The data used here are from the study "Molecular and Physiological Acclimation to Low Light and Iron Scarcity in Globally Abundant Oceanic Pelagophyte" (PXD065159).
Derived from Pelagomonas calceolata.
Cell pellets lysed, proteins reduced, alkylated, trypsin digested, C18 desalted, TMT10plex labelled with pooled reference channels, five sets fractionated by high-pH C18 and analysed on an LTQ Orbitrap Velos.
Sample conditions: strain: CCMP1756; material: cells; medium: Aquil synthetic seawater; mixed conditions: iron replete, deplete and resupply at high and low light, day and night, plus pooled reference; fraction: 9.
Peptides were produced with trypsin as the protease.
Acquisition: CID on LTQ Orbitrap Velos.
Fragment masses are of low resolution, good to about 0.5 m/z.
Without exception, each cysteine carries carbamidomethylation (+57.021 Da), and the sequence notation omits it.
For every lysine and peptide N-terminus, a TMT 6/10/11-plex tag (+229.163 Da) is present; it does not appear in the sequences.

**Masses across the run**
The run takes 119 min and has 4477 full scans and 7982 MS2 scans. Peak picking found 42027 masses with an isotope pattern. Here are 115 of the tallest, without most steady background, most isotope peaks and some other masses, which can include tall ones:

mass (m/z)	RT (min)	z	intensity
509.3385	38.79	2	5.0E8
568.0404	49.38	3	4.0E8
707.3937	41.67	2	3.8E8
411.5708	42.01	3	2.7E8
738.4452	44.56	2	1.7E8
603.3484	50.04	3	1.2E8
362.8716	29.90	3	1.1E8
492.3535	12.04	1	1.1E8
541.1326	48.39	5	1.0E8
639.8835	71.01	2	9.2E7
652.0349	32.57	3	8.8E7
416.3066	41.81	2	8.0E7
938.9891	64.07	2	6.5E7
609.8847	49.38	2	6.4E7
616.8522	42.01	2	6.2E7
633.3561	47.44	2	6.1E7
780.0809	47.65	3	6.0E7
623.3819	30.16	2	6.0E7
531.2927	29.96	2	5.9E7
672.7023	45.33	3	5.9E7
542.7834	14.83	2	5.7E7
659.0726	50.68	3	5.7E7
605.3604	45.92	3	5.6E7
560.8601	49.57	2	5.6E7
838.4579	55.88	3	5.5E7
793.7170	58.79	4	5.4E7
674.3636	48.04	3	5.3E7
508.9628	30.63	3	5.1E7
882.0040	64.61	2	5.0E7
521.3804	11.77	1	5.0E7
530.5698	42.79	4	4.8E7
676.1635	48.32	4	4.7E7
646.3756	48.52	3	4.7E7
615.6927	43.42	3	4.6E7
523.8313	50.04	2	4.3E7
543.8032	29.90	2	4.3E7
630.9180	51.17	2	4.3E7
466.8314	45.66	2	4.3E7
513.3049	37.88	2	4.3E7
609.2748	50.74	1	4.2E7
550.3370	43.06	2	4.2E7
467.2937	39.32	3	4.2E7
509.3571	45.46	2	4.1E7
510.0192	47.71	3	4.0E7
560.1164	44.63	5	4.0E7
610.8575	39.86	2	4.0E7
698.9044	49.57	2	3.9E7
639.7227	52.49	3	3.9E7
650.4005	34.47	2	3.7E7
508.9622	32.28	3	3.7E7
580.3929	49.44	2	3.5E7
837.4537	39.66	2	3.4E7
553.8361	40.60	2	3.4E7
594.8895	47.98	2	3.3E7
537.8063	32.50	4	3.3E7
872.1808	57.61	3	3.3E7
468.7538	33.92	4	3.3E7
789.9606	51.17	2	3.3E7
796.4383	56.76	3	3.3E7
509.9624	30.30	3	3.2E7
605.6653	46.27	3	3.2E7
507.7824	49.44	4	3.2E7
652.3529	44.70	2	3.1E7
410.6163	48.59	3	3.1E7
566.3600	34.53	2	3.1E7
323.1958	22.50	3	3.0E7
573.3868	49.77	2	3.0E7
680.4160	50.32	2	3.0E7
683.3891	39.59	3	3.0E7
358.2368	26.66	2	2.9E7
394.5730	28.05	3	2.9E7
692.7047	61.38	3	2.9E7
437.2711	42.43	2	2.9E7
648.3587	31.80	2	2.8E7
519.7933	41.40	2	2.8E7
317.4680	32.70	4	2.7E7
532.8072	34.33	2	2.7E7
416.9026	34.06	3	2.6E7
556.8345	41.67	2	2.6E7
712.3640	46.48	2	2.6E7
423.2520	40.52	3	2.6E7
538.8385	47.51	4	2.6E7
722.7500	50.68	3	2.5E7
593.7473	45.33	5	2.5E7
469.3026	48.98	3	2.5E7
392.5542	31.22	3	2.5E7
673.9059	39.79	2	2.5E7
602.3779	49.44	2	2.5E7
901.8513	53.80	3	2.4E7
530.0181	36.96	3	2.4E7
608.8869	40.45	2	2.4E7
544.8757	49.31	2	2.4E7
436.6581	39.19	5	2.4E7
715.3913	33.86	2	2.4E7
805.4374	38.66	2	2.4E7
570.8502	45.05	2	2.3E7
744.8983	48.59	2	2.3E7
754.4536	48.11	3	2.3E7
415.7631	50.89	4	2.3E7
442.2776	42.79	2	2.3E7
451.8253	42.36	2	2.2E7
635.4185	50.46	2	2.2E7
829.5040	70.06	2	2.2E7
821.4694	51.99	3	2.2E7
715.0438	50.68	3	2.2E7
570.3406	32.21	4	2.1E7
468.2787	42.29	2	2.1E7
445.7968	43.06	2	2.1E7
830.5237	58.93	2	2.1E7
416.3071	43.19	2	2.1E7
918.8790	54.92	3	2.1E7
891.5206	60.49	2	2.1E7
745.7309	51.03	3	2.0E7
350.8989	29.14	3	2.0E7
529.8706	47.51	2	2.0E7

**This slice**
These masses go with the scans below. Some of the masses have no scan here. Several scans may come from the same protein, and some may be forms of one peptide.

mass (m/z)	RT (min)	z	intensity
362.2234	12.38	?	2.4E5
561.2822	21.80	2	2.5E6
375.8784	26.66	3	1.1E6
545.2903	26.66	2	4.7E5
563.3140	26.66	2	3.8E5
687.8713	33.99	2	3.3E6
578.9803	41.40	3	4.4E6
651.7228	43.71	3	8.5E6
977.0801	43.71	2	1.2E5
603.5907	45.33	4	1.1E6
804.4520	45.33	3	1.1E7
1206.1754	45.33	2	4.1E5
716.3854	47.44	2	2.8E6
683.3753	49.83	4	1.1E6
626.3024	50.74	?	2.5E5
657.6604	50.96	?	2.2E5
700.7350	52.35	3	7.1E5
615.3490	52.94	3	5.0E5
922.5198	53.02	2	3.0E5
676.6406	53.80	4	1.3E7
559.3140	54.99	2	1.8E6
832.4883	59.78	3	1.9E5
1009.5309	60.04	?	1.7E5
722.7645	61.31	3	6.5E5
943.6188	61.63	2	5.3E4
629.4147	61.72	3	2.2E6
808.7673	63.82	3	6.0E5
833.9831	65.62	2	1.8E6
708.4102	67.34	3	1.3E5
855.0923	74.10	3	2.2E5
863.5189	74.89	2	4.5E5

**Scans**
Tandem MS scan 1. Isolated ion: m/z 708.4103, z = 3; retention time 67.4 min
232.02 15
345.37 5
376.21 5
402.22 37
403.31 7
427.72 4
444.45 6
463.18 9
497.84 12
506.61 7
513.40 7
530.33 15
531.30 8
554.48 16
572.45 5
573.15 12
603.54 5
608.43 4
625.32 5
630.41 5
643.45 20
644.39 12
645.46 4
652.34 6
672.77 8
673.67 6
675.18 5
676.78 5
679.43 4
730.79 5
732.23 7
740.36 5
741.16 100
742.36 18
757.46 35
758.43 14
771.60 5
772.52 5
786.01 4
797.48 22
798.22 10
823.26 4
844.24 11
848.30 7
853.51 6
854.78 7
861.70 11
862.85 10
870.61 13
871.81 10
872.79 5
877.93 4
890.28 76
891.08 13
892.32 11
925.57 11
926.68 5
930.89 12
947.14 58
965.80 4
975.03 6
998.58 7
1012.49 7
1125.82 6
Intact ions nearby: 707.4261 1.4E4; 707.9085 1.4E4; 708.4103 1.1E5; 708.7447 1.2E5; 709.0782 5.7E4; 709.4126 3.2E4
Candidate sequences:
#1 TIQANPASLQQVLQGLGR | 0.99
Source protein: UV excision repair protein RAD23 (PECAL_4P20190, A0A8J2SQ80)
Annotation: y14++ or b12++ = 741.16 | b15++ = 890.28 | y4 = 402.22 | b5 = 757.46 | b13++ = 797.48 | y6 or b4 = 643.45 | b9-H2O++ or b3-H2O = 554.48 | y5 = 530.33 | y2 = 232.02 | b5 isotope = 758.43 | y8 = 870.61 | b14++ = 861.70 | b7 = 925.57 | y4 isotope = 403.31 | y9 = 998.58 | y5-NH3 = 513.40 | b8 = 1012.49 | b9 = 1125.82 | b2 = 444.45 | y8-NH3 = 853.51 | b7 isotope = 926.68 | b3 = 572.45 | y3 = 345.37

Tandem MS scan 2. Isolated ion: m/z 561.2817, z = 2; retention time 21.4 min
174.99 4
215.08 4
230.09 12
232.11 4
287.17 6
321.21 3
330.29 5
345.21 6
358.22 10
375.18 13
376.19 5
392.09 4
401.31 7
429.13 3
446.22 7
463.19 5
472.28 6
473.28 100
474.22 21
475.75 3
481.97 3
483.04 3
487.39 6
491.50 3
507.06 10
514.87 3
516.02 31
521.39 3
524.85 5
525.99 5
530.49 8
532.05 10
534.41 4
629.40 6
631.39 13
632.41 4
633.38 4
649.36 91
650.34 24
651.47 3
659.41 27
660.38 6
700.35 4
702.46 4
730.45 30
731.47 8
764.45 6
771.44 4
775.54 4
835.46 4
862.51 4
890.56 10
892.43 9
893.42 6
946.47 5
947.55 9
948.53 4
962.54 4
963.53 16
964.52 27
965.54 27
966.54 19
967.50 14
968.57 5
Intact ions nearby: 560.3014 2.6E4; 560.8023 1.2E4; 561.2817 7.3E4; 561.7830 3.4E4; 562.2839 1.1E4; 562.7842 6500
Candidate sequences:
#1 GADSVACGR | 0.99
Source protein: FMN hydroxy acid dehydrogenase domain-containing protein (PCAL00307_LOCUS3964, A0A7S3ZN43)
Annotation: b3 = 473.28 | y6 = 649.36 | b6 = 730.45 | b5 = 659.41 | y6 isotope = 650.34 | b3 isotope = 474.22 | y3-NH3 = 375.18 | y6-H2O or a5 = 631.39 | b2 = 358.22 | b7 = 890.56 | b8 = 947.55 | b6 isotope = 731.47 | y4-NH3 = 446.22 | b1 = 287.17 | y7 = 764.45 | b5 isotope = 660.38 | a2 = 330.29 | y4 = 463.19 | y3-NH3 isotope = 376.19 | b8 isotope = 948.53 | a7 = 862.51 | y2-NH3 = 215.08 | y8 = 835.46 | a6 = 702.46 | y3 = 392.09

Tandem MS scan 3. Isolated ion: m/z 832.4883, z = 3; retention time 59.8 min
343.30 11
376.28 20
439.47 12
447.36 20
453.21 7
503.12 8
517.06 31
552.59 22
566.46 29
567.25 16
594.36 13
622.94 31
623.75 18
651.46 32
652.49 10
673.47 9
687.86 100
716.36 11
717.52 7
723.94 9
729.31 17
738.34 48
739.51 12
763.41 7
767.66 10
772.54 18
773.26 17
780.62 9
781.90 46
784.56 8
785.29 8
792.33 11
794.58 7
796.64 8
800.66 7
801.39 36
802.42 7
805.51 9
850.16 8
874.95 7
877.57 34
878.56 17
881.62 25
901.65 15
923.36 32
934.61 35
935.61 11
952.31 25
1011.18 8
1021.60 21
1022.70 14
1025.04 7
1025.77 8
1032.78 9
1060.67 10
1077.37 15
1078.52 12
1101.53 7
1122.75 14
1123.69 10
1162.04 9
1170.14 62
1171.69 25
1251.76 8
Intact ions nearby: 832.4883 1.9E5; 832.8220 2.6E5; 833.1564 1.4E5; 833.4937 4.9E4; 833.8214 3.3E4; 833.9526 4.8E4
Candidate sequences:
#1 IGFKQVLETSGPEGFAK | 0.99
Source protein: Pyruvate carboxylase (PCAL00307_LOCUS16848, A0A7S4A250)
Annotation: b8++ = 687.86 | b9++ = 738.34 | b10++ = 781.90 | y7 = 934.61 | y6 = 877.57 | b13++ = 923.36 | y4 = 651.46 | b7++ = 622.94 | b5++ = 517.06 | b6++ = 566.46 | y8 = 1021.60 | y2 = 447.36 | y1 = 376.28 | b10-H2O++ = 772.54 | y6 isotope = 878.56 | y16++ = 1077.37 | y9 = 1122.75 | y8 isotope = 1022.70 | y3 = 594.36 | y6++ = 439.47 | b1 = 343.30 | y7 isotope = 935.61 | y9 isotope = 1123.69 | b16++ = 1060.67 | y4 isotope = 652.49 | y5 = 780.62 | b5 = 1032.78 | y13++ = 796.64 | y10 = 1251.76 | y5-NH3 = 763.41 | b15++ = 1025.04

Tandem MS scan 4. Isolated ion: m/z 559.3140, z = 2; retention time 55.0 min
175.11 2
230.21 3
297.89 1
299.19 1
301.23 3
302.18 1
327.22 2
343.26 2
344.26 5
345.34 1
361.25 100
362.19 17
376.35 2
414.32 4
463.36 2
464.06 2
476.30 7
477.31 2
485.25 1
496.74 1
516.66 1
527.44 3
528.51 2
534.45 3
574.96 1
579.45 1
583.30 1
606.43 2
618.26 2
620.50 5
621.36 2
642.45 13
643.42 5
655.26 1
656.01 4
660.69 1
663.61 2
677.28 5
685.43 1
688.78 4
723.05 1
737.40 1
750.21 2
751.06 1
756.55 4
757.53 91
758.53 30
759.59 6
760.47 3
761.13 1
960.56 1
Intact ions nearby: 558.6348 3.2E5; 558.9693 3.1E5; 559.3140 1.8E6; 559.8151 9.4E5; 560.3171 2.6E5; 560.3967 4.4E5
Candidate sequences:
#1 AILDDWR | 0.80
#2 none of these | 0.20
Source protein: Nucleoside-diphosphate kinase (PCAL00307_LOCUS11872, A0A6S8V2N3), if the peptide is right
Annotation: y2 = 361.25 | b5 = 757.53 | b5 isotope = 758.53 | y2 isotope = 362.19 | b4 = 642.45 | y3 = 476.30 | y2-NH3 = 344.26 | b4 isotope = 643.42 | b2 = 414.32 | b1 = 301.23 | b3 = 527.44 | y1 = 175.11 | y3 isotope = 477.31

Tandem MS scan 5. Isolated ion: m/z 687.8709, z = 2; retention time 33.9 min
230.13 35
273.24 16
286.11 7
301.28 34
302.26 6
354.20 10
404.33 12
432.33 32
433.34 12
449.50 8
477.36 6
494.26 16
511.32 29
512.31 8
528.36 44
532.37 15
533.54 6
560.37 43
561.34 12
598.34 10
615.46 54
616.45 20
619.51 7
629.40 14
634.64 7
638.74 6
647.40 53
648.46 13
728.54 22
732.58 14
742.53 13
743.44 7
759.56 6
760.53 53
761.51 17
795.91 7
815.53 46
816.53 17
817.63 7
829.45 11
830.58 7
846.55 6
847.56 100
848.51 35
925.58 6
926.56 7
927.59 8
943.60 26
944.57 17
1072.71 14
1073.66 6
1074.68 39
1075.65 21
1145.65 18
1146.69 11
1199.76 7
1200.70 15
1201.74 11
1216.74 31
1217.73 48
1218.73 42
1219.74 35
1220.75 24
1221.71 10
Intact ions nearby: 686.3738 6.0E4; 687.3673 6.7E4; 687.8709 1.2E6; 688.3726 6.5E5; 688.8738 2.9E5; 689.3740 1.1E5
Candidate sequences:
#1 AMQSISPQQR | 0.99
Source protein: UV excision repair protein RAD23 (PECAL_4P20190, A0A8J2SQ80)
Annotation: b6 = 847.56 | y5 = 615.46 | b4 = 647.40 | b5 = 760.53 | y7 = 815.53 | y4 = 528.36 | b3 = 560.37 | y9 = 1074.68 | b6 isotope = 848.51 | b1 = 301.28 | b2 = 432.33 | y4-NH3 = 511.32 | y8 = 943.60 | y6 = 728.54 | y9 isotope = 1075.65 | y5 isotope = 616.45 | y7 isotope = 816.53 | b5 isotope = 761.51 | a1 = 273.24 | b9 = 1200.70 | a3 = 532.37 | b4-H2O = 629.40 | b8 = 1072.71 | b4 isotope = 648.46 | b5-H2O = 742.53 | b2 isotope = 433.34 | b3 isotope = 561.34 | a2 = 404.33 | b6-H2O = 829.45 | b9 isotope = 1201.74 | y5-NH3 = 598.34 | y4-NH3 isotope = 512.31 | b7-NH3 = 927.59 | a4 = 619.51 | b8 isotope = 1073.66 | y8-H2O = 925.58

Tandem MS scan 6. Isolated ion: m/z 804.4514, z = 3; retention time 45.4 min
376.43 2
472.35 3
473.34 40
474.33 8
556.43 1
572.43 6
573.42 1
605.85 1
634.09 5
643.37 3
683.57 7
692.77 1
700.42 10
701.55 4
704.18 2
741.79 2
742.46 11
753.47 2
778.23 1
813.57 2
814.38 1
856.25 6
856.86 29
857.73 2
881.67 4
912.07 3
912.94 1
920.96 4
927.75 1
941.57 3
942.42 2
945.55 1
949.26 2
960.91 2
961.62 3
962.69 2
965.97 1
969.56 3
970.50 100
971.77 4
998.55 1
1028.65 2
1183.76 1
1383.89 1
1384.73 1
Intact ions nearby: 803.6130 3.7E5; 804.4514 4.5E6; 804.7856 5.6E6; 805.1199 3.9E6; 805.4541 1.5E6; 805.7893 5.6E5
Candidate sequences:
#1 GGGNQVAQGGQTVTNIQVPK | 0.99
Source protein: Uncharacterized protein (PECAL_4P07370, A0A8J2SS21)
Annotation: b18++ = 970.50 | y2 = 473.34 | b16++ = 856.86 | b6 = 742.46 | y4 = 700.42 | y2 isotope = 474.33 | y3 = 572.43 | b12-H2O++ = 634.09 | b17++ = 920.96 | y4 isotope = 701.55 | b5 = 643.37 | b8 = 941.57 | y5 = 813.57 | b8 isotope = 942.42 | y3 isotope = 573.42 | b9 = 998.55 | y5 isotope = 814.38

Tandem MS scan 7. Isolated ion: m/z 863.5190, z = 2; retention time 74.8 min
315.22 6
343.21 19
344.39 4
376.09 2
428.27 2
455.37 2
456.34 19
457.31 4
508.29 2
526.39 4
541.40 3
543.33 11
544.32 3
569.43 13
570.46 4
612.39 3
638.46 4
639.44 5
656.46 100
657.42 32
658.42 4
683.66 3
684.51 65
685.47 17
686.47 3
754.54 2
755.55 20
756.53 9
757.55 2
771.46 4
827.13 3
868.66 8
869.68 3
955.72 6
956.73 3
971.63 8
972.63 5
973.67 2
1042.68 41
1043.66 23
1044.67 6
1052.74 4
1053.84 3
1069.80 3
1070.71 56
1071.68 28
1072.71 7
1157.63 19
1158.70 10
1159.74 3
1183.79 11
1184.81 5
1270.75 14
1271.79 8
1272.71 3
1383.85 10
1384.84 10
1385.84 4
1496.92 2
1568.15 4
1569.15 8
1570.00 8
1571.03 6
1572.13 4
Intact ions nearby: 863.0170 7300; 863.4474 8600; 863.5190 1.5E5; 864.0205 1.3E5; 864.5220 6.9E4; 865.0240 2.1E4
Candidate sequences:
#1 LLLDALSDLPVTAR | 0.99
Source protein: TFIIS N-terminal domain-containing protein (PECAL_5P05890, A0A8J2WQ82)
Annotation: y6 = 656.46 | b4 = 684.51 | b8 = 1070.71 | y10 = 1042.68 | y6 isotope = 657.42 | b8 isotope = 1071.68 | y10 isotope = 1043.66 | b5 = 755.55 | b2 = 456.34 | y11 = 1157.63 | b1 = 343.21 | b4 isotope = 685.47 | y12 = 1270.75 | b3 = 569.43 | b9 = 1183.79 | y5 = 543.33 | y11 isotope = 1158.70 | y13 = 1383.85 | y13 isotope = 1384.84 | b5 isotope = 756.53 | y9 = 971.63 | y12 isotope = 1271.79 | b6 = 868.66 | b7 = 955.72 | a1 = 315.22 | b9 isotope = 1184.81 | y9 isotope = 972.63 | y6-NH3 = 639.44 | b3 isotope = 570.46 | b8-H2O = 1052.74 | y7 = 771.46 | y6-H2O = 638.46 | b2 isotope = 457.31 | y5-NH3 = 526.39 | y5 isotope = 544.32 | b7 isotope = 956.73 | b6 isotope = 869.68 | b8-H2O isotope = 1053.84 | a3 = 541.40 | y7-NH3 = 754.54

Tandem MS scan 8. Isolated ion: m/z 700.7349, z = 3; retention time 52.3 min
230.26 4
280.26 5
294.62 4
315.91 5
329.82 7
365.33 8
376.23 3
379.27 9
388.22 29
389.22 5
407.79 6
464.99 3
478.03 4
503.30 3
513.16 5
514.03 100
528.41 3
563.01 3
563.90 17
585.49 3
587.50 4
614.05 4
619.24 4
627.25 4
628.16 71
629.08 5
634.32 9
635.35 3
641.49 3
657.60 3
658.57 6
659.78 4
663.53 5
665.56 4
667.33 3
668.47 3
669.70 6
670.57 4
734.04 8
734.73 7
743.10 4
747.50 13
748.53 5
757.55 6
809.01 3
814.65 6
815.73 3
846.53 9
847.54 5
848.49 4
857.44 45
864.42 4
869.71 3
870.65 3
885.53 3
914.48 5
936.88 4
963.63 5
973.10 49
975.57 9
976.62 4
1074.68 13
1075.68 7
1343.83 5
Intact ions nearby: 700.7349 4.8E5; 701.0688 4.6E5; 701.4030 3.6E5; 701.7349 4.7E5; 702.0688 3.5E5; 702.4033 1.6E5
Candidate sequences:
#1 KAVGPDVEVIMDGGVR | 0.99
Source protein: FMN hydroxy acid dehydrogenase domain-containing protein (PCAL00307_LOCUS3964, A0A7S3ZN43)
Annotation: b6++ = 514.03 | b8++ = 628.16 | b12++ = 857.44 | y4 = 388.22 | y7 = 747.50 | y10 = 1074.68 | y6 = 634.32 | y8 = 846.53 | b3++ = 379.27 | y9 = 975.57 | b10++ = 734.04 | b2++ = 329.82 | y10 isotope = 1075.68 | b2 = 658.57 | b4 = 814.65 | y4 isotope = 389.22 | b15++ = 963.63 | y8 isotope = 847.54 | y13 = 1343.83 | y9 isotope = 976.62 | b1 = 587.50 | y6 isotope = 635.35 | y5 = 503.30 | b4 isotope = 815.73 | b13++ = 885.53 | b2-NH3 = 641.49

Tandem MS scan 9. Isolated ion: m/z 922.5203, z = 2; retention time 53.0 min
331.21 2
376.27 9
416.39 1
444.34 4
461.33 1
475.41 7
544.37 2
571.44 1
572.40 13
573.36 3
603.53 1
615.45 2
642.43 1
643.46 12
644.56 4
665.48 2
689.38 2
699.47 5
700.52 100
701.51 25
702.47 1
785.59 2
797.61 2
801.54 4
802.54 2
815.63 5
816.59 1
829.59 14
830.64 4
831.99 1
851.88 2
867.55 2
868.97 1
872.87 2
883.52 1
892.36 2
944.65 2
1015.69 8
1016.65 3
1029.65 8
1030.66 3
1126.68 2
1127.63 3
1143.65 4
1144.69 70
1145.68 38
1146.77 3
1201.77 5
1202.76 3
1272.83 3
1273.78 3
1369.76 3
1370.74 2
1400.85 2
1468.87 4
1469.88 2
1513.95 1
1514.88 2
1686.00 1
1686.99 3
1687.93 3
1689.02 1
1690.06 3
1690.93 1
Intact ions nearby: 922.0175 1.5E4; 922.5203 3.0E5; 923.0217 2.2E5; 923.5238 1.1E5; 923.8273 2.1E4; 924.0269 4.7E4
Candidate sequences:
#1 TLQAWAEDPQVK | 0.99
Source protein: Nucleoside-diphosphate kinase (PCAL00307_LOCUS11872, A0A6S8V2N3)
Annotation: y4 = 700.52 | b8 = 1144.69 | b8 isotope = 1145.68 | y4 isotope = 701.51 | b5 = 829.59 | b3 = 572.40 | b4 = 643.46 | y1 = 376.27 | b7 = 1029.65 | y7 = 1015.69 | y2 = 475.41 | y5 = 815.63 | y8 = 1201.77 | b2 = 444.34 | a5 = 801.54 | b11 = 1468.87 | b4 isotope = 644.56 | b5 isotope = 830.64 | y9 = 1272.83 | b7 isotope = 1030.66 | b8-NH3 = 1127.63 | y7 isotope = 1016.65 | y9 isotope = 1273.78 | b10 = 1369.76 | b3 isotope = 573.36 | y8 isotope = 1202.76 | y6 = 944.65 | b1 = 331.21 | b11 isotope = 1469.88 | b8-H2O = 1126.68 | b10 isotope = 1370.74 | y3 = 603.53 | y5 isotope = 816.59

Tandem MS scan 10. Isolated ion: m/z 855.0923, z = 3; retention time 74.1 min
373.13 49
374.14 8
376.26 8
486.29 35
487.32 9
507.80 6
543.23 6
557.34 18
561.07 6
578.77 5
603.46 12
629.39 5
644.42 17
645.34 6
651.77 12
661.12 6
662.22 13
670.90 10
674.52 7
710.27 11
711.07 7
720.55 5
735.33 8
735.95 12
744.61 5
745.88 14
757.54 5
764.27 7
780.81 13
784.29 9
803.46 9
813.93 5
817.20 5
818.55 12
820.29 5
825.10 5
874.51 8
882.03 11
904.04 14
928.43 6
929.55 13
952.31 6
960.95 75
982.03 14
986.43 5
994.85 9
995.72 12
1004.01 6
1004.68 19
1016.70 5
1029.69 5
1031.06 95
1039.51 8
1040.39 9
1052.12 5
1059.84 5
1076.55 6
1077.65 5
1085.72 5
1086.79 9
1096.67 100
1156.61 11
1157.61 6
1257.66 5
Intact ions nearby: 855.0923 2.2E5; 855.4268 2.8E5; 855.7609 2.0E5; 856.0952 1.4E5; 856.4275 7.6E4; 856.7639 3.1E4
Candidate sequences:
#1 VFEDFM(ox)AATTEFGDLSALPTR | 0.99
Source protein: Pyruvate carboxylase (PCAL00307_LOCUS16848, A0A7S4A250)
Annotation: b15++ = 960.95 | y3 = 373.13 | y4 = 486.29 | y5 = 557.34 | y6 = 644.42 | b14++ = 904.04 | y9 = 929.55 | y11++ = 603.46 | b8 = 1156.61 | b10-H2O++ = 670.90 | y4 isotope = 487.32 | y3 isotope = 374.14 | b11-H2O++ = 735.33 | b17++ = 1039.51 | y10 = 1076.55 | b8 isotope = 1157.61 | y6 isotope = 645.34 | b16++ = 1004.01 | b11++ = 744.61 | y7 = 757.54 | b9 = 1257.66

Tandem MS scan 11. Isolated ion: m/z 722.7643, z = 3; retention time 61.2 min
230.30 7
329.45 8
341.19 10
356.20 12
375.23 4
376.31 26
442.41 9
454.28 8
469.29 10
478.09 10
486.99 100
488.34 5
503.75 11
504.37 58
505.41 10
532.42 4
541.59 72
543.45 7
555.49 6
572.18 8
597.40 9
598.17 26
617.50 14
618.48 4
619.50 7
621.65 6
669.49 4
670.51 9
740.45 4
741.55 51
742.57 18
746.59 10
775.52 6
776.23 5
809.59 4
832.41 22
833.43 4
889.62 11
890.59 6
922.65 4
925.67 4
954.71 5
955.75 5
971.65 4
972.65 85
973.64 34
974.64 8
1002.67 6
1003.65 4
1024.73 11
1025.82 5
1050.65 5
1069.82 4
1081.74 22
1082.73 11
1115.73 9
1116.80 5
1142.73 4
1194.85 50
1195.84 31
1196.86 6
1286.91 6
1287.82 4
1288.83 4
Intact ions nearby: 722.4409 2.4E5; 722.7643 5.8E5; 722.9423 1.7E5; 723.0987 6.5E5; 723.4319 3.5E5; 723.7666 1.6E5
Candidate sequences:
#1 VVEIAPSVGLPEELQK | 0.99
Source protein: Pyruvate carboxylase (PCAL00307_LOCUS16848, A0A7S4A250)
Annotation: y6++ = 486.99 | y6 = 972.65 | b9++ = 541.59 | y2 = 504.37 | b5 = 741.55 | b10 = 1194.85 | y6 isotope = 973.64 | b10 isotope = 1195.84 | b10++ = 598.17 | y1 = 376.31 | b9 = 1081.74 | b14++ = 832.41 | b5 isotope = 742.57 | y3 = 617.50 | b9 isotope = 1082.73 | b8 = 1024.73 | y2 isotope = 505.41 | y4 = 746.59 | b4 = 670.51 | b1 = 329.45 | y8++ = 572.18 | y7++ = 543.45 | b13++ = 775.52 | y9++ = 621.65 | y6-H2O = 954.71 | b8 isotope = 1025.82 | b7 = 925.67 | y8 = 1142.73 | y3 isotope = 618.48 | b9-H2O++ = 532.42

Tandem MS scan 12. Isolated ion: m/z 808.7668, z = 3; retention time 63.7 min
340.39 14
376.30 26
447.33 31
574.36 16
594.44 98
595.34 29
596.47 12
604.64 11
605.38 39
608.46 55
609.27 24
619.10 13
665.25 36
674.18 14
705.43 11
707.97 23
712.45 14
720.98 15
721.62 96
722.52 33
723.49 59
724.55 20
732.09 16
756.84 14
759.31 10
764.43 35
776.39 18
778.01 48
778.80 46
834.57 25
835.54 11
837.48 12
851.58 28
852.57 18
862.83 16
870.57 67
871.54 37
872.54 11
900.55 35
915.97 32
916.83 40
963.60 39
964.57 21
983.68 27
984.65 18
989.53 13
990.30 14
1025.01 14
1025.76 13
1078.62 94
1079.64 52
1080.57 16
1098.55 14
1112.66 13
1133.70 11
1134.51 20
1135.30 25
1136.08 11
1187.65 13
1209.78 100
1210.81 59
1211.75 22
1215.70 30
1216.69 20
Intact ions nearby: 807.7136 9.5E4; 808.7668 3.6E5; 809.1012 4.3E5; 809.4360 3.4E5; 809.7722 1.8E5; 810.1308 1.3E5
Candidate sequences:
#1 ATTAFIEDHPELFEFAK | 0.99
Source protein: Pyruvate carboxylase (PCAL00307_LOCUS16848, A0A7S4A250)
Annotation: y8 = 1209.78 | y3 = 594.44 | b11++ = 721.62 | b8 = 1078.62 | y5 = 870.57 | y4 = 723.49 | y8 isotope = 1210.81 | b9++ = 608.46 | b8 isotope = 1079.64 | b12++ = 778.01 | b7 = 963.60 | y8++ = 605.38 | y5 isotope = 871.54 | b14++ = 915.97 | y2 = 447.33 | b9 = 1215.70 | y3 isotope = 595.34 | b13++ = 851.58 | y6 = 983.68 | y1 = 376.30 | b6 = 834.57 | b7 isotope = 964.57 | b9 isotope = 1216.69 | y4 isotope = 724.55 | y6 isotope = 984.65 | b4 = 574.36 | b11-H2O++ = 712.45 | b16++ = 1025.01 | y9++ = 674.18 | b15++ = 989.53 | y7 = 1112.66 | b6 isotope = 835.54 | y4-H2O = 705.43

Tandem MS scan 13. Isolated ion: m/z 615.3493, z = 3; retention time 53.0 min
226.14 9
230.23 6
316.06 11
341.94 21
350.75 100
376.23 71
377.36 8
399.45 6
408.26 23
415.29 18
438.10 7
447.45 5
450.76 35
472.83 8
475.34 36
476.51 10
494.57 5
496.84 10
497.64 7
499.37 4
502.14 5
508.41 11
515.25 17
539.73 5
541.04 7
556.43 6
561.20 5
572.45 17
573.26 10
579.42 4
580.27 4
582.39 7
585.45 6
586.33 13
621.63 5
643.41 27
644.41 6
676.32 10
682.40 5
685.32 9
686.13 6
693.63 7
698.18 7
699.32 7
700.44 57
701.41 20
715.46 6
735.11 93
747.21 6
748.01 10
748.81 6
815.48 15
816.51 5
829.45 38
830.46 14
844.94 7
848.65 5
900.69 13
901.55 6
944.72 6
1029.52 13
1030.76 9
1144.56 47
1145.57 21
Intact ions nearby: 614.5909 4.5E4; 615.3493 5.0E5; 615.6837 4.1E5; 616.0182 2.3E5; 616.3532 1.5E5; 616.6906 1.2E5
The same neutral mass as scan 9, in a different charge state and at about the same time. Recurring here: scan 9's b4, b5, b7, b8, y1, y2, y4 and y5.
Candidate sequences:
#1 TLQAWAEDPQVK | 0.99
Source protein: Nucleoside-diphosphate kinase (PCAL00307_LOCUS11872, A0A6S8V2N3)
Annotation: y4++ = 350.75 | b11++ = 735.11 | y1 = 376.23 | y4 = 700.44 | b8 = 1144.56 | b5 = 829.45 | y2 = 475.34 | b6++ = 450.76 | b4 = 643.41 | y5++ = 408.26 | b8 isotope = 1145.57 | y4 isotope = 701.41 | b5++ = 415.29 | b3 = 572.45 | b7++ = 515.25 | y5 = 815.48 | b5 isotope = 830.46 | y3-NH3 = 586.33 | b7 = 1029.52 | y7++ = 508.41 | y2 isotope = 476.51 | b10-H2O++ = 676.32 | b10++ = 685.32 | y1 isotope = 377.36 | y6++ = 472.83 | b4 isotope = 644.41 | y3-H2O = 585.45 | y4-H2O = 682.40 | y5 isotope = 816.51 | y7-H2O++ = 499.37

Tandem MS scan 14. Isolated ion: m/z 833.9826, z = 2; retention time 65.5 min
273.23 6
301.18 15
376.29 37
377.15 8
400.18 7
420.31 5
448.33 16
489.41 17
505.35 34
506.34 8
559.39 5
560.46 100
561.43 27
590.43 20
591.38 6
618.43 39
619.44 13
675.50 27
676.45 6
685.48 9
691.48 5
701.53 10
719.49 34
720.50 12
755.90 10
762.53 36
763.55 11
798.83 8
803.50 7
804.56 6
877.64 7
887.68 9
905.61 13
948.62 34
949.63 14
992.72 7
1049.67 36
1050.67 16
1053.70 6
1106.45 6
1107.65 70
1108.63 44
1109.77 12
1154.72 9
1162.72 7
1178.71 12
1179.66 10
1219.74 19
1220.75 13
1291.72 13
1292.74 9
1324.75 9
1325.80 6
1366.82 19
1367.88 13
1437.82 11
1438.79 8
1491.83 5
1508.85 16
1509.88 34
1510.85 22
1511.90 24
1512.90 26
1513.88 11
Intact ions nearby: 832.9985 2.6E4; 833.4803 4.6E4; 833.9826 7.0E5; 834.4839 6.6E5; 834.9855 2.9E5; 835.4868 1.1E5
Candidate sequences:
#1 AFGLTWSDALK | 0.99
Source protein: Nucleoside-diphosphate kinase (PCAL00307_LOCUS11872, A0A6S8V2N3)
Annotation: y3 = 560.46 | b8 = 1107.65 | b8 isotope = 1108.63 | b4 = 618.43 | y1 = 376.29 | y7 = 1049.67 | y5 = 762.53 | b3 = 505.35 | b5 = 719.49 | y6 = 948.62 | y3 isotope = 561.43 | y4 = 675.50 | a4 = 590.43 | y10 = 1366.82 | y9 = 1219.74 | y2 = 489.41 | y7 isotope = 1050.67 | b2 = 448.33 | b1 = 301.18 | y6 isotope = 949.63 | y9 isotope = 1220.75 | b4 isotope = 619.44 | b6 = 905.61 | b10 = 1291.72 | y10 isotope = 1367.88 | b9 = 1178.71 | b5 isotope = 720.50 | y5 isotope = 763.55 | b9 isotope = 1179.66 | b5-H2O = 701.53 | b10 isotope = 1292.74 | y1 isotope = 377.15 | b3 isotope = 506.34 | b7 = 992.72 | a6 = 877.64 | y8 = 1162.72 | a1 = 273.23 | y4 isotope = 676.45 | a2 = 420.31 | a5 = 691.48

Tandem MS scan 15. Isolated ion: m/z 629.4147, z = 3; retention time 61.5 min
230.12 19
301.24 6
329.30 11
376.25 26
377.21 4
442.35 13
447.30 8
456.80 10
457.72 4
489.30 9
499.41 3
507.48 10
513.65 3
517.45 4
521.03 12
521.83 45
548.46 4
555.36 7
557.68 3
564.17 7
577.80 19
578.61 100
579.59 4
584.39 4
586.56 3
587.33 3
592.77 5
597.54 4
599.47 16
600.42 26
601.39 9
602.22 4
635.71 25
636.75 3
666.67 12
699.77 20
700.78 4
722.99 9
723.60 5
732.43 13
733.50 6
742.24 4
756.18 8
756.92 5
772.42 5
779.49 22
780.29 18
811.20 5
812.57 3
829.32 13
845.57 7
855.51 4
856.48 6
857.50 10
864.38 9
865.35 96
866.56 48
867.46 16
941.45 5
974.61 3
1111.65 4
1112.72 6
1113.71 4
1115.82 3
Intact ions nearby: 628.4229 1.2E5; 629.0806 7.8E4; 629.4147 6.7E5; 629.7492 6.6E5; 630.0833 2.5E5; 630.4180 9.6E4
Candidate sequences:
#1 VLLKEIDQLK | 0.99
Source protein: Uncharacterized protein (PCAL00307_LOCUS15769, A0A7S4EAK5)
Annotation: b5++ = 521.83 | y3-NH3 = 600.42 | y1 = 376.25 | b7++ = 635.71 | y9++ = 779.49 | b8++ = 699.77 | b6++ = 577.80 | y3-H2O = 599.47 | b2 = 442.35 | y4 = 732.43 | y7++ = 666.67 | b1 = 329.30 | b4++ = 456.80 | y2 = 489.30 | y3-NH3 isotope = 601.39 | y8++ = 722.99 | b9++ = 756.18 | y5 = 845.57 | b3 = 555.36 | a1 = 301.24 | y4 isotope = 733.50 | y1 isotope = 377.21 | y6 = 974.61

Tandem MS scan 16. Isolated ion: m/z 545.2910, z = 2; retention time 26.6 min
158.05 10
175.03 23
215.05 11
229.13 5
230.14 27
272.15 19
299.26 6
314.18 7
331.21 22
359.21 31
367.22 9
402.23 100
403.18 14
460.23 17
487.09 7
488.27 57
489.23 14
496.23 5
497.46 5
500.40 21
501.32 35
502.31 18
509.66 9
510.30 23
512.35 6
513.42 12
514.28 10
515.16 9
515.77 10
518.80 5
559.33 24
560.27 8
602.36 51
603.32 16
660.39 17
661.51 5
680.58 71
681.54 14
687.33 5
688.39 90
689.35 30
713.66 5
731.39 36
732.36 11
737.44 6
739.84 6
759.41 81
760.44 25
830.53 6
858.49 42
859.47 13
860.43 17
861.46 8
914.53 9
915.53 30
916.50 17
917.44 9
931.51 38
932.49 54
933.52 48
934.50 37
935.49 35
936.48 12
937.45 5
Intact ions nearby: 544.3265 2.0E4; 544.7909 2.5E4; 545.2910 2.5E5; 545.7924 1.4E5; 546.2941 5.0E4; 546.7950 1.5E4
Candidate sequences:
#1 EEAEAVGR | 0.99
Source protein: UV excision repair protein RAD23 (PECAL_4P20190, A0A8J2SQ80)
Annotation: y4 = 402.23 | b4 = 688.39 | b5 = 759.41 | b2 = 488.27 | y6 = 602.36 | b6 = 858.49 | y7 = 731.39 | b1 = 359.21 | b7 = 915.53 | b4 isotope = 689.35 | b5 isotope = 760.44 | b3 = 559.33 | y1 = 175.03 | y3 or a1 = 331.21 | a4 = 660.39 | b7 isotope = 916.50 | a2 = 460.23 | y6 isotope = 603.32 | y4 isotope = 403.18 | b2 isotope = 489.23 | b6 isotope = 859.47 | y7 isotope = 732.36 | b3 isotope = 560.27 | y3-NH3 = 314.18 | a6 = 830.53

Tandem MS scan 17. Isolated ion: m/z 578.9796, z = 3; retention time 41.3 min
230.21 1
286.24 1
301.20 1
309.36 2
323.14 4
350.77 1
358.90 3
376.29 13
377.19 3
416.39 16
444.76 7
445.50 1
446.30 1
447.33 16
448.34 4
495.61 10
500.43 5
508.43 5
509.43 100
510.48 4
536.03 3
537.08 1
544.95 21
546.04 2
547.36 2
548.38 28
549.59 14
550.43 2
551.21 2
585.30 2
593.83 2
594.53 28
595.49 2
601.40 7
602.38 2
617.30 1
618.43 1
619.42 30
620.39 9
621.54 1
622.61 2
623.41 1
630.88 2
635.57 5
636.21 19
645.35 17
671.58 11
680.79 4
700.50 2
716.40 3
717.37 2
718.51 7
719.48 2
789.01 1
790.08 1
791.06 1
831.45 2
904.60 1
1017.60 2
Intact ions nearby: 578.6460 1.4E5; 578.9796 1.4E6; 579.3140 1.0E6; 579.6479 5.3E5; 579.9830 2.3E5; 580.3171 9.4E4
Candidate sequences:
#1 MFHADGEVATAK | 0.99
Source protein: FMN hydroxy acid dehydrogenase domain-containing protein (PCAL00307_LOCUS3964, A0A7S3ZN43)
Annotation: b7++ = 509.43 | y4 = 619.42 | b9++ = 594.53 | y3 = 548.38 | b3 = 645.35 | y2 = 447.33 | b5++ = 416.39 | y1 = 376.29 | b11-H2O++ = 671.58 | y4 isotope = 620.39 | y4-H2O = 601.40 | b6++ = 444.76 | y5 = 718.51 | b7-H2O++ = 500.43 | b2 = 508.43 | y2 isotope = 448.34 | b3++ = 323.14 | b4++ = 358.90 | b4 = 716.40 | y1 isotope = 377.19 | y5 isotope = 719.48 | y5-H2O = 700.50 | b7 = 1017.60 | y4-H2O isotope = 602.38 | b4 isotope = 717.37 | y7 = 904.60

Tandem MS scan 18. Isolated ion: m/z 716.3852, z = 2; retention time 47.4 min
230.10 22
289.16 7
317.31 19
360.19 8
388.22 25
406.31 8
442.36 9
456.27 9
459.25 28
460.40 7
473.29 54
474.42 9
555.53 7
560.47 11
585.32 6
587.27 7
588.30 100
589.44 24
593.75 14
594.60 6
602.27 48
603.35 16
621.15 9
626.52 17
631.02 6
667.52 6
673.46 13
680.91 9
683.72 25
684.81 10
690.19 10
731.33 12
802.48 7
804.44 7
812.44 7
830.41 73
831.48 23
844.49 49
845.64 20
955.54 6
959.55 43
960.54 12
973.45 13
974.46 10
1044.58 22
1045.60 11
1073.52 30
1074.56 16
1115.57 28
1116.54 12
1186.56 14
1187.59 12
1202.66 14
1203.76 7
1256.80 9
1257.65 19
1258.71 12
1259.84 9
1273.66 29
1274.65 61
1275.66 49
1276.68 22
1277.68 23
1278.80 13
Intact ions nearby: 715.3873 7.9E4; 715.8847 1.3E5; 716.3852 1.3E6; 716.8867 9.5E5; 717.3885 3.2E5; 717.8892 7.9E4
Candidate sequences:
#1 SAAELEENLAR | 0.99
Source protein: Pyruvate carboxylase (PCAL00307_LOCUS16848, A0A7S4A250)
Annotation: b4 = 588.30 | b6 = 830.41 | y4 = 473.29 | y7 = 844.49 | y5 = 602.27 | b7 = 959.55 | b8 = 1073.52 | y10 = 1115.57 | b3 = 459.25 | b2 = 388.22 | b4 isotope = 589.44 | b6 isotope = 831.48 | y9 = 1044.58 | y7 isotope = 845.64 | b10 = 1257.65 | b1 = 317.31 | y5 isotope = 603.35 | b8 isotope = 1074.56 | b9 = 1186.56 | y8 = 973.45 | b9 isotope = 1187.59 | b7 isotope = 960.54 | y10 isotope = 1116.54 | y6 = 731.33 | b10 isotope = 1258.71 | y9 isotope = 1045.60 | y4 isotope = 474.42 | y4-NH3 = 456.27 | a2 = 360.19 | a1 = 289.16 | b6-H2O = 812.44 | b3 isotope = 460.40 | a6 = 802.48 | y5-NH3 = 585.32 | y8-H2O = 955.54

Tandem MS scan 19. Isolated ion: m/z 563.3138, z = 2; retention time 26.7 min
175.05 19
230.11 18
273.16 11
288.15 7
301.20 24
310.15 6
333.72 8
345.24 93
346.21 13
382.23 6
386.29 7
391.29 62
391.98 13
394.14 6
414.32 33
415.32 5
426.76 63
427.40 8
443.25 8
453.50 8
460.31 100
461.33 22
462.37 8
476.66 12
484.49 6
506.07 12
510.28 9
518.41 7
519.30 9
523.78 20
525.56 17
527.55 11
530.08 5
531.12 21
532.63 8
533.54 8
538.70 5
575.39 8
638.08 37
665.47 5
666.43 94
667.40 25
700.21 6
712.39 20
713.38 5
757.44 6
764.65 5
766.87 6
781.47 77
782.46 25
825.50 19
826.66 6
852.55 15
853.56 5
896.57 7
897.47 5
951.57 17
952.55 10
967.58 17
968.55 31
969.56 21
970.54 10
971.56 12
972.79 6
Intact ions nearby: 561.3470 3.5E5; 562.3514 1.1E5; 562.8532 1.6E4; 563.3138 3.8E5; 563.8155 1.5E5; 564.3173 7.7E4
Candidate sequences:
#1 ALHDDAVR | 0.99
Source protein: Pyruvate carboxylase (PCAL00307_LOCUS16848, A0A7S4A250)
Annotation: y4 = 460.31 | b4 = 666.43 | y3 = 345.24 | b5 = 781.47 | b6++ = 426.76 | b5++ = 391.29 | b2 = 414.32 | b4 isotope = 667.40 | b5 isotope = 782.46 | b1 = 301.20 | y4 isotope = 461.33 | y6 = 712.39 | y1 = 175.05 | y7 = 825.50 | b7 = 951.57 | b6 = 852.55 | a1 = 273.16 | b7 isotope = 952.55 | b3-H2O = 533.54 | y4-NH3 = 443.25 | y5 = 575.39 | a2 = 386.29 | y5++ = 288.15 | y7 isotope = 826.66 | b6 isotope = 853.56 | y6 isotope = 713.38 | b2 isotope = 415.32

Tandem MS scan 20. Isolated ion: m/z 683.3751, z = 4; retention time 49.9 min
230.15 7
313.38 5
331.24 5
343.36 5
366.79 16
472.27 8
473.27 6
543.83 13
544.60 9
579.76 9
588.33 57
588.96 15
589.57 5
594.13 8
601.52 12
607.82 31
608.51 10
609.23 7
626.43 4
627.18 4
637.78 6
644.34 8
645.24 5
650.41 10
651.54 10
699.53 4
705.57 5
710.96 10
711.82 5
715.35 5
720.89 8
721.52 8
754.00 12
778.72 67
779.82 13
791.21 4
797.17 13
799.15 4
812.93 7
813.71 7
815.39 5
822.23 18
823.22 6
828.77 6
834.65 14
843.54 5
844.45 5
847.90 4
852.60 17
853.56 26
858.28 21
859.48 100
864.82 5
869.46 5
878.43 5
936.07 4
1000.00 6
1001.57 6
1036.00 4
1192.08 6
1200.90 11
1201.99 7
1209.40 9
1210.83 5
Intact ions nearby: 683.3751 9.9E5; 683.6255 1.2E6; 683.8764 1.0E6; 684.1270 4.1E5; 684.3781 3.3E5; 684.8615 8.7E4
Candidate sequences:
#1 IEEQKQILDSLNEANSERR | 0.99
Source protein: Uncharacterized protein (PCAL00307_LOCUS15769, A0A7S4EAK5)
Annotation: b9++ = 778.72 | y10++ = 588.33 | b6++ = 607.82 | b10++ = 822.23 | y6++ = 366.79 | y18+++ = 797.17 | b5++ = 543.83 | y17+++ = 754.00 | b3 = 601.52 | b17++ = 1200.90 | y16+++ = 710.96 | y10-NH3++ or y10-H2O++ = 579.76 | b8++ = 720.89 | b2 = 472.27 | y5-NH3 = 644.34 | y15++ = 1001.57 | b13++ = 1000.00 | y6-NH3 = 715.35 | b11++ = 878.43 | b1 = 343.36 | y2 = 331.24

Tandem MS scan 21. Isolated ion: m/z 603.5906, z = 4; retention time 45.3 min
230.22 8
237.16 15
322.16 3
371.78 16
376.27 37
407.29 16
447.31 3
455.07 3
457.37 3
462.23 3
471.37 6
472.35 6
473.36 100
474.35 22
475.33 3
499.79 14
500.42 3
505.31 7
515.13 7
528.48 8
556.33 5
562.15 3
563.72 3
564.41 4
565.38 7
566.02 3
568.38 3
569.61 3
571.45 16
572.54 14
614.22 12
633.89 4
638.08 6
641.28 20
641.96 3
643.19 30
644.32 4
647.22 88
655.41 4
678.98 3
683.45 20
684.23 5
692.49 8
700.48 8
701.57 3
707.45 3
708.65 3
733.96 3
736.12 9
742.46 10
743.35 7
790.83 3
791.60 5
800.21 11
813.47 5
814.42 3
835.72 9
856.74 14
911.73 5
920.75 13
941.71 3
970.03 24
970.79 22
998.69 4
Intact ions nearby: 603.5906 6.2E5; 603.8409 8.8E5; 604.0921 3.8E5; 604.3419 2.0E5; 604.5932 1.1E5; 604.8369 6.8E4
The same neutral mass as scan 6, in a different charge state and at about the same time. Shared peaks include that scan's b6, b16++, b17++, b18++, y2 and y4.
Candidate sequences:
#1 GGGNQVAQGGQTVTNIQVPK | 0.99
Source protein: Uncharacterized protein (PECAL_4P07370, A0A8J2SS21)
Annotation: y2 = 473.36 | y1 = 376.27 | b12++ = 643.19 | b18++ = 970.03 | y2 isotope = 474.35 | y4-NH3 or b13-H2O++ = 683.45 | b6++ = 371.78 | y5++ or b7++ = 407.29 | y2++ = 237.16 | b9++ = 499.79 | b16++ = 856.74 | b17++ = 920.75 | y13++ or b15++ = 800.21 | b6 = 742.46 | y14++ = 835.72 | y12++ = 736.12 | y4 = 700.48 | b13++ = 692.49 | y8++ = 564.41 | y11++ = 707.45 | y10++ = 678.98 | y4 isotope = 701.57

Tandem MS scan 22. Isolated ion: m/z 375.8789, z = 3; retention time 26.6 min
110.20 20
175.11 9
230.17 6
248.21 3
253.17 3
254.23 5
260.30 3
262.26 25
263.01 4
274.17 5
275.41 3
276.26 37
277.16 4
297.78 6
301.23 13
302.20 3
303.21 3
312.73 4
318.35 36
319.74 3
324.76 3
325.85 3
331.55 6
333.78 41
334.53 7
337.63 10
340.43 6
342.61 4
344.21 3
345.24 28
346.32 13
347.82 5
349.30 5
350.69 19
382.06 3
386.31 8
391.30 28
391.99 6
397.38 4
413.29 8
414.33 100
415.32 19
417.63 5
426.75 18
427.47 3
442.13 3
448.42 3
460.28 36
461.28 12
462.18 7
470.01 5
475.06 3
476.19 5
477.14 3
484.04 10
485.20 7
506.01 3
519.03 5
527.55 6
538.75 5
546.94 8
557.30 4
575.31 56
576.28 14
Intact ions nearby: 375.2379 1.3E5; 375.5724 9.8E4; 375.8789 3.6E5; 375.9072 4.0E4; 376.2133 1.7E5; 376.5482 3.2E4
Same neutral mass as scan 19, at another charge and at about the same time. The peaks in common include that scan's b1, b2, b5++, b6++, y1, y3, y4 and y5.
Candidate sequences:
#1 ALHDDAVR | 0.99
Source protein: Pyruvate carboxylase (PCAL00307_LOCUS16848, A0A7S4A250)
Annotation: b2 = 414.33 | y5 = 575.31 | b4++ = 333.78 | b3++ or y7+++ = 276.26 | y4 = 460.28 | b5++ = 391.30 | y3 = 345.24 | H immonium = 110.20 | b2 isotope = 415.32 | b6++ = 426.75 | y5 isotope = 576.28 | b1 = 301.23 | y4 isotope = 461.28 | y1 = 175.11 | a2 = 386.31 | y2 = 274.17

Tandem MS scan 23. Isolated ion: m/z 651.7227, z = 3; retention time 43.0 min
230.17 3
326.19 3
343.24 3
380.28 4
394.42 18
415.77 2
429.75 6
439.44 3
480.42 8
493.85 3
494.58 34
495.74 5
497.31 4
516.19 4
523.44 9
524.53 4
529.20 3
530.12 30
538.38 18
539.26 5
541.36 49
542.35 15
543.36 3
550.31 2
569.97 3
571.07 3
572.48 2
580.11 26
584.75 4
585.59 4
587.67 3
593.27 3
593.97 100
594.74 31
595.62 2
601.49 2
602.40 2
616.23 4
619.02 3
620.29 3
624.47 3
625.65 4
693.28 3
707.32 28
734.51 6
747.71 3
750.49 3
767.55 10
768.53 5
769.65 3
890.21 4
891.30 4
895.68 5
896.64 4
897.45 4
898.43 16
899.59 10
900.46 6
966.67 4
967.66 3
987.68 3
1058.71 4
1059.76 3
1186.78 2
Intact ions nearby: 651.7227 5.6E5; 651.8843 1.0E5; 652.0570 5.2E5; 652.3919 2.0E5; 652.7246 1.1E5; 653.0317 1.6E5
Candidate sequences:
#1 KAEAEAQLIPTPAR | 0.99
Source protein: Uncharacterized protein (PECAL_4P07370, A0A8J2SS21)
Annotation: b7++ = 593.97 | y5 = 541.36 | b5++ = 494.58 | b6++ = 530.12 | b9++ = 707.32 | b3++ = 394.42 | y5 isotope = 542.35 | y7 = 767.55 | y5-H2O = 523.44 | y7 isotope = 768.53 | y8 = 895.68 | y9 = 966.67 | y5-H2O isotope = 524.53 | b13++ = 890.21 | b6 = 1058.71 | y9 isotope = 967.66 | b1 = 587.67 | b6 isotope = 1059.76 | y3 = 343.24 | b5 = 987.68 | b7 = 1186.78

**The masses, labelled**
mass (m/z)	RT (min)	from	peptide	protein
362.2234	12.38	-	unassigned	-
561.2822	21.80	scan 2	GADSVACGR	FMN hydroxy acid dehydrogenase domain-containing protein (A0A7S3ZN43)
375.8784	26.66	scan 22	ALHDDAVR	Pyruvate carboxylase (A0A7S4A250)
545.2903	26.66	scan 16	EEAEAVGR	UV excision repair protein RAD23 (A0A8J2SQ80)
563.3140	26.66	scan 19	ALHDDAVR	Pyruvate carboxylase (A0A7S4A250)
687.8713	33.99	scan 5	AMQSISPQQR	UV excision repair protein RAD23 (A0A8J2SQ80)
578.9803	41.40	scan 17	MFHADGEVATAK	FMN hydroxy acid dehydrogenase domain-containing protein (A0A7S3ZN43)
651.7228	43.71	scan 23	KAEAEAQLIPTPAR	Uncharacterized protein (A0A8J2SS21)
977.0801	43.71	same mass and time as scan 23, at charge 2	KAEAEAQLIPTPAR	Uncharacterized protein (A0A8J2SS21)
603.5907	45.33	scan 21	GGGNQVAQGGQTVTNIQVPK	Uncharacterized protein (A0A8J2SS21)
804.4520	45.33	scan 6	GGGNQVAQGGQTVTNIQVPK	Uncharacterized protein (A0A8J2SS21)
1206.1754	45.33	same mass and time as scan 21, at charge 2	GGGNQVAQGGQTVTNIQVPK	Uncharacterized protein (A0A8J2SS21)
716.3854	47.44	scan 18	SAAELEENLAR	Pyruvate carboxylase (A0A7S4A250)
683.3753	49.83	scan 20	IEEQKQILDSLNEANSERR	Uncharacterized protein (A0A7S4EAK5)
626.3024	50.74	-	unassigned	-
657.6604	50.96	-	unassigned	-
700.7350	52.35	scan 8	KAVGPDVEVIMDGGVR	FMN hydroxy acid dehydrogenase domain-containing protein (A0A7S3ZN43)
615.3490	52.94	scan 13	TLQAWAEDPQVK	Nucleoside-diphosphate kinase (A0A6S8V2N3)
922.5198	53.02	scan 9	TLQAWAEDPQVK	Nucleoside-diphosphate kinase (A0A6S8V2N3)
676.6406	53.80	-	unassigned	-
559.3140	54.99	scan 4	AILDDWR (uncertain)	Nucleoside-diphosphate kinase (A0A6S8V2N3), if the peptide is right
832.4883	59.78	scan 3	IGFKQVLETSGPEGFAK	Pyruvate carboxylase (A0A7S4A250)
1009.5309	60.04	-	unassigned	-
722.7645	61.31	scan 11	VVEIAPSVGLPEELQK	Pyruvate carboxylase (A0A7S4A250)
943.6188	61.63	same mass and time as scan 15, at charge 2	VLLKEIDQLK	Uncharacterized protein (A0A7S4EAK5)
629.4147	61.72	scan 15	VLLKEIDQLK	Uncharacterized protein (A0A7S4EAK5)
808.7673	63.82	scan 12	ATTAFIEDHPELFEFAK	Pyruvate carboxylase (A0A7S4A250)
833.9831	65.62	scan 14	AFGLTWSDALK	Nucleoside-diphosphate kinase (A0A6S8V2N3)
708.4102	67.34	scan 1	TIQANPASLQQVLQGLGR	UV excision repair protein RAD23 (A0A8J2SQ80)
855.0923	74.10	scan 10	VFEDFM(ox)AATTEFGDLSALPTR	Pyruvate carboxylase (A0A7S4A250)
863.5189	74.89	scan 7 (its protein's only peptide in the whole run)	LLLDALSDLPVTAR	TFIIS N-terminal domain-containing protein (A0A8J2WQ82) (rests on one peptide)

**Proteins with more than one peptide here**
- Scans 1, 5 and 16: 3 peptides of UV excision repair protein RAD23 (PECAL_4P20190, A0A8J2SQ80). These scans cover residues 194-211, 256-265 and 329-336 of its 418 residues.
- Scans 2, 8 and 17: 3 peptides of FMN hydroxy acid dehydrogenase domain-containing protein (PCAL00307_LOCUS3964, A0A7S3ZN43). These scans cover residues 186-197, 398-413 and 425-433 of its 508 residues.
- Scans 3, 10, 11, 12, 18, 19 and 22: 6 peptides of Pyruvate carboxylase (PCAL00307_LOCUS16848, A0A7S4A250). These scans cover residues 202-212, 266-289, 470-486, 533-549 and 1013-1033 of its 1192 residues.
- Scans 6, 21 and 23: 2 peptides of Uncharacterized protein (PECAL_4P07370, A0A8J2SS21). These scans cover residues 28-47 and 70-83 of its 163 residues.
- Scans 9, 13 and 14: 2 peptides of Nucleoside-diphosphate kinase (PCAL00307_LOCUS11872, A0A6S8V2N3). These scans cover residues 168-178 and 346-357 of its 390 residues. Scan 4 may belong here too.
- Scans 15 and 20: 2 peptides of Uncharacterized protein (PCAL00307_LOCUS15769, A0A7S4EAK5). These scans cover residues 171-180 and 224-242 of its 533 residues.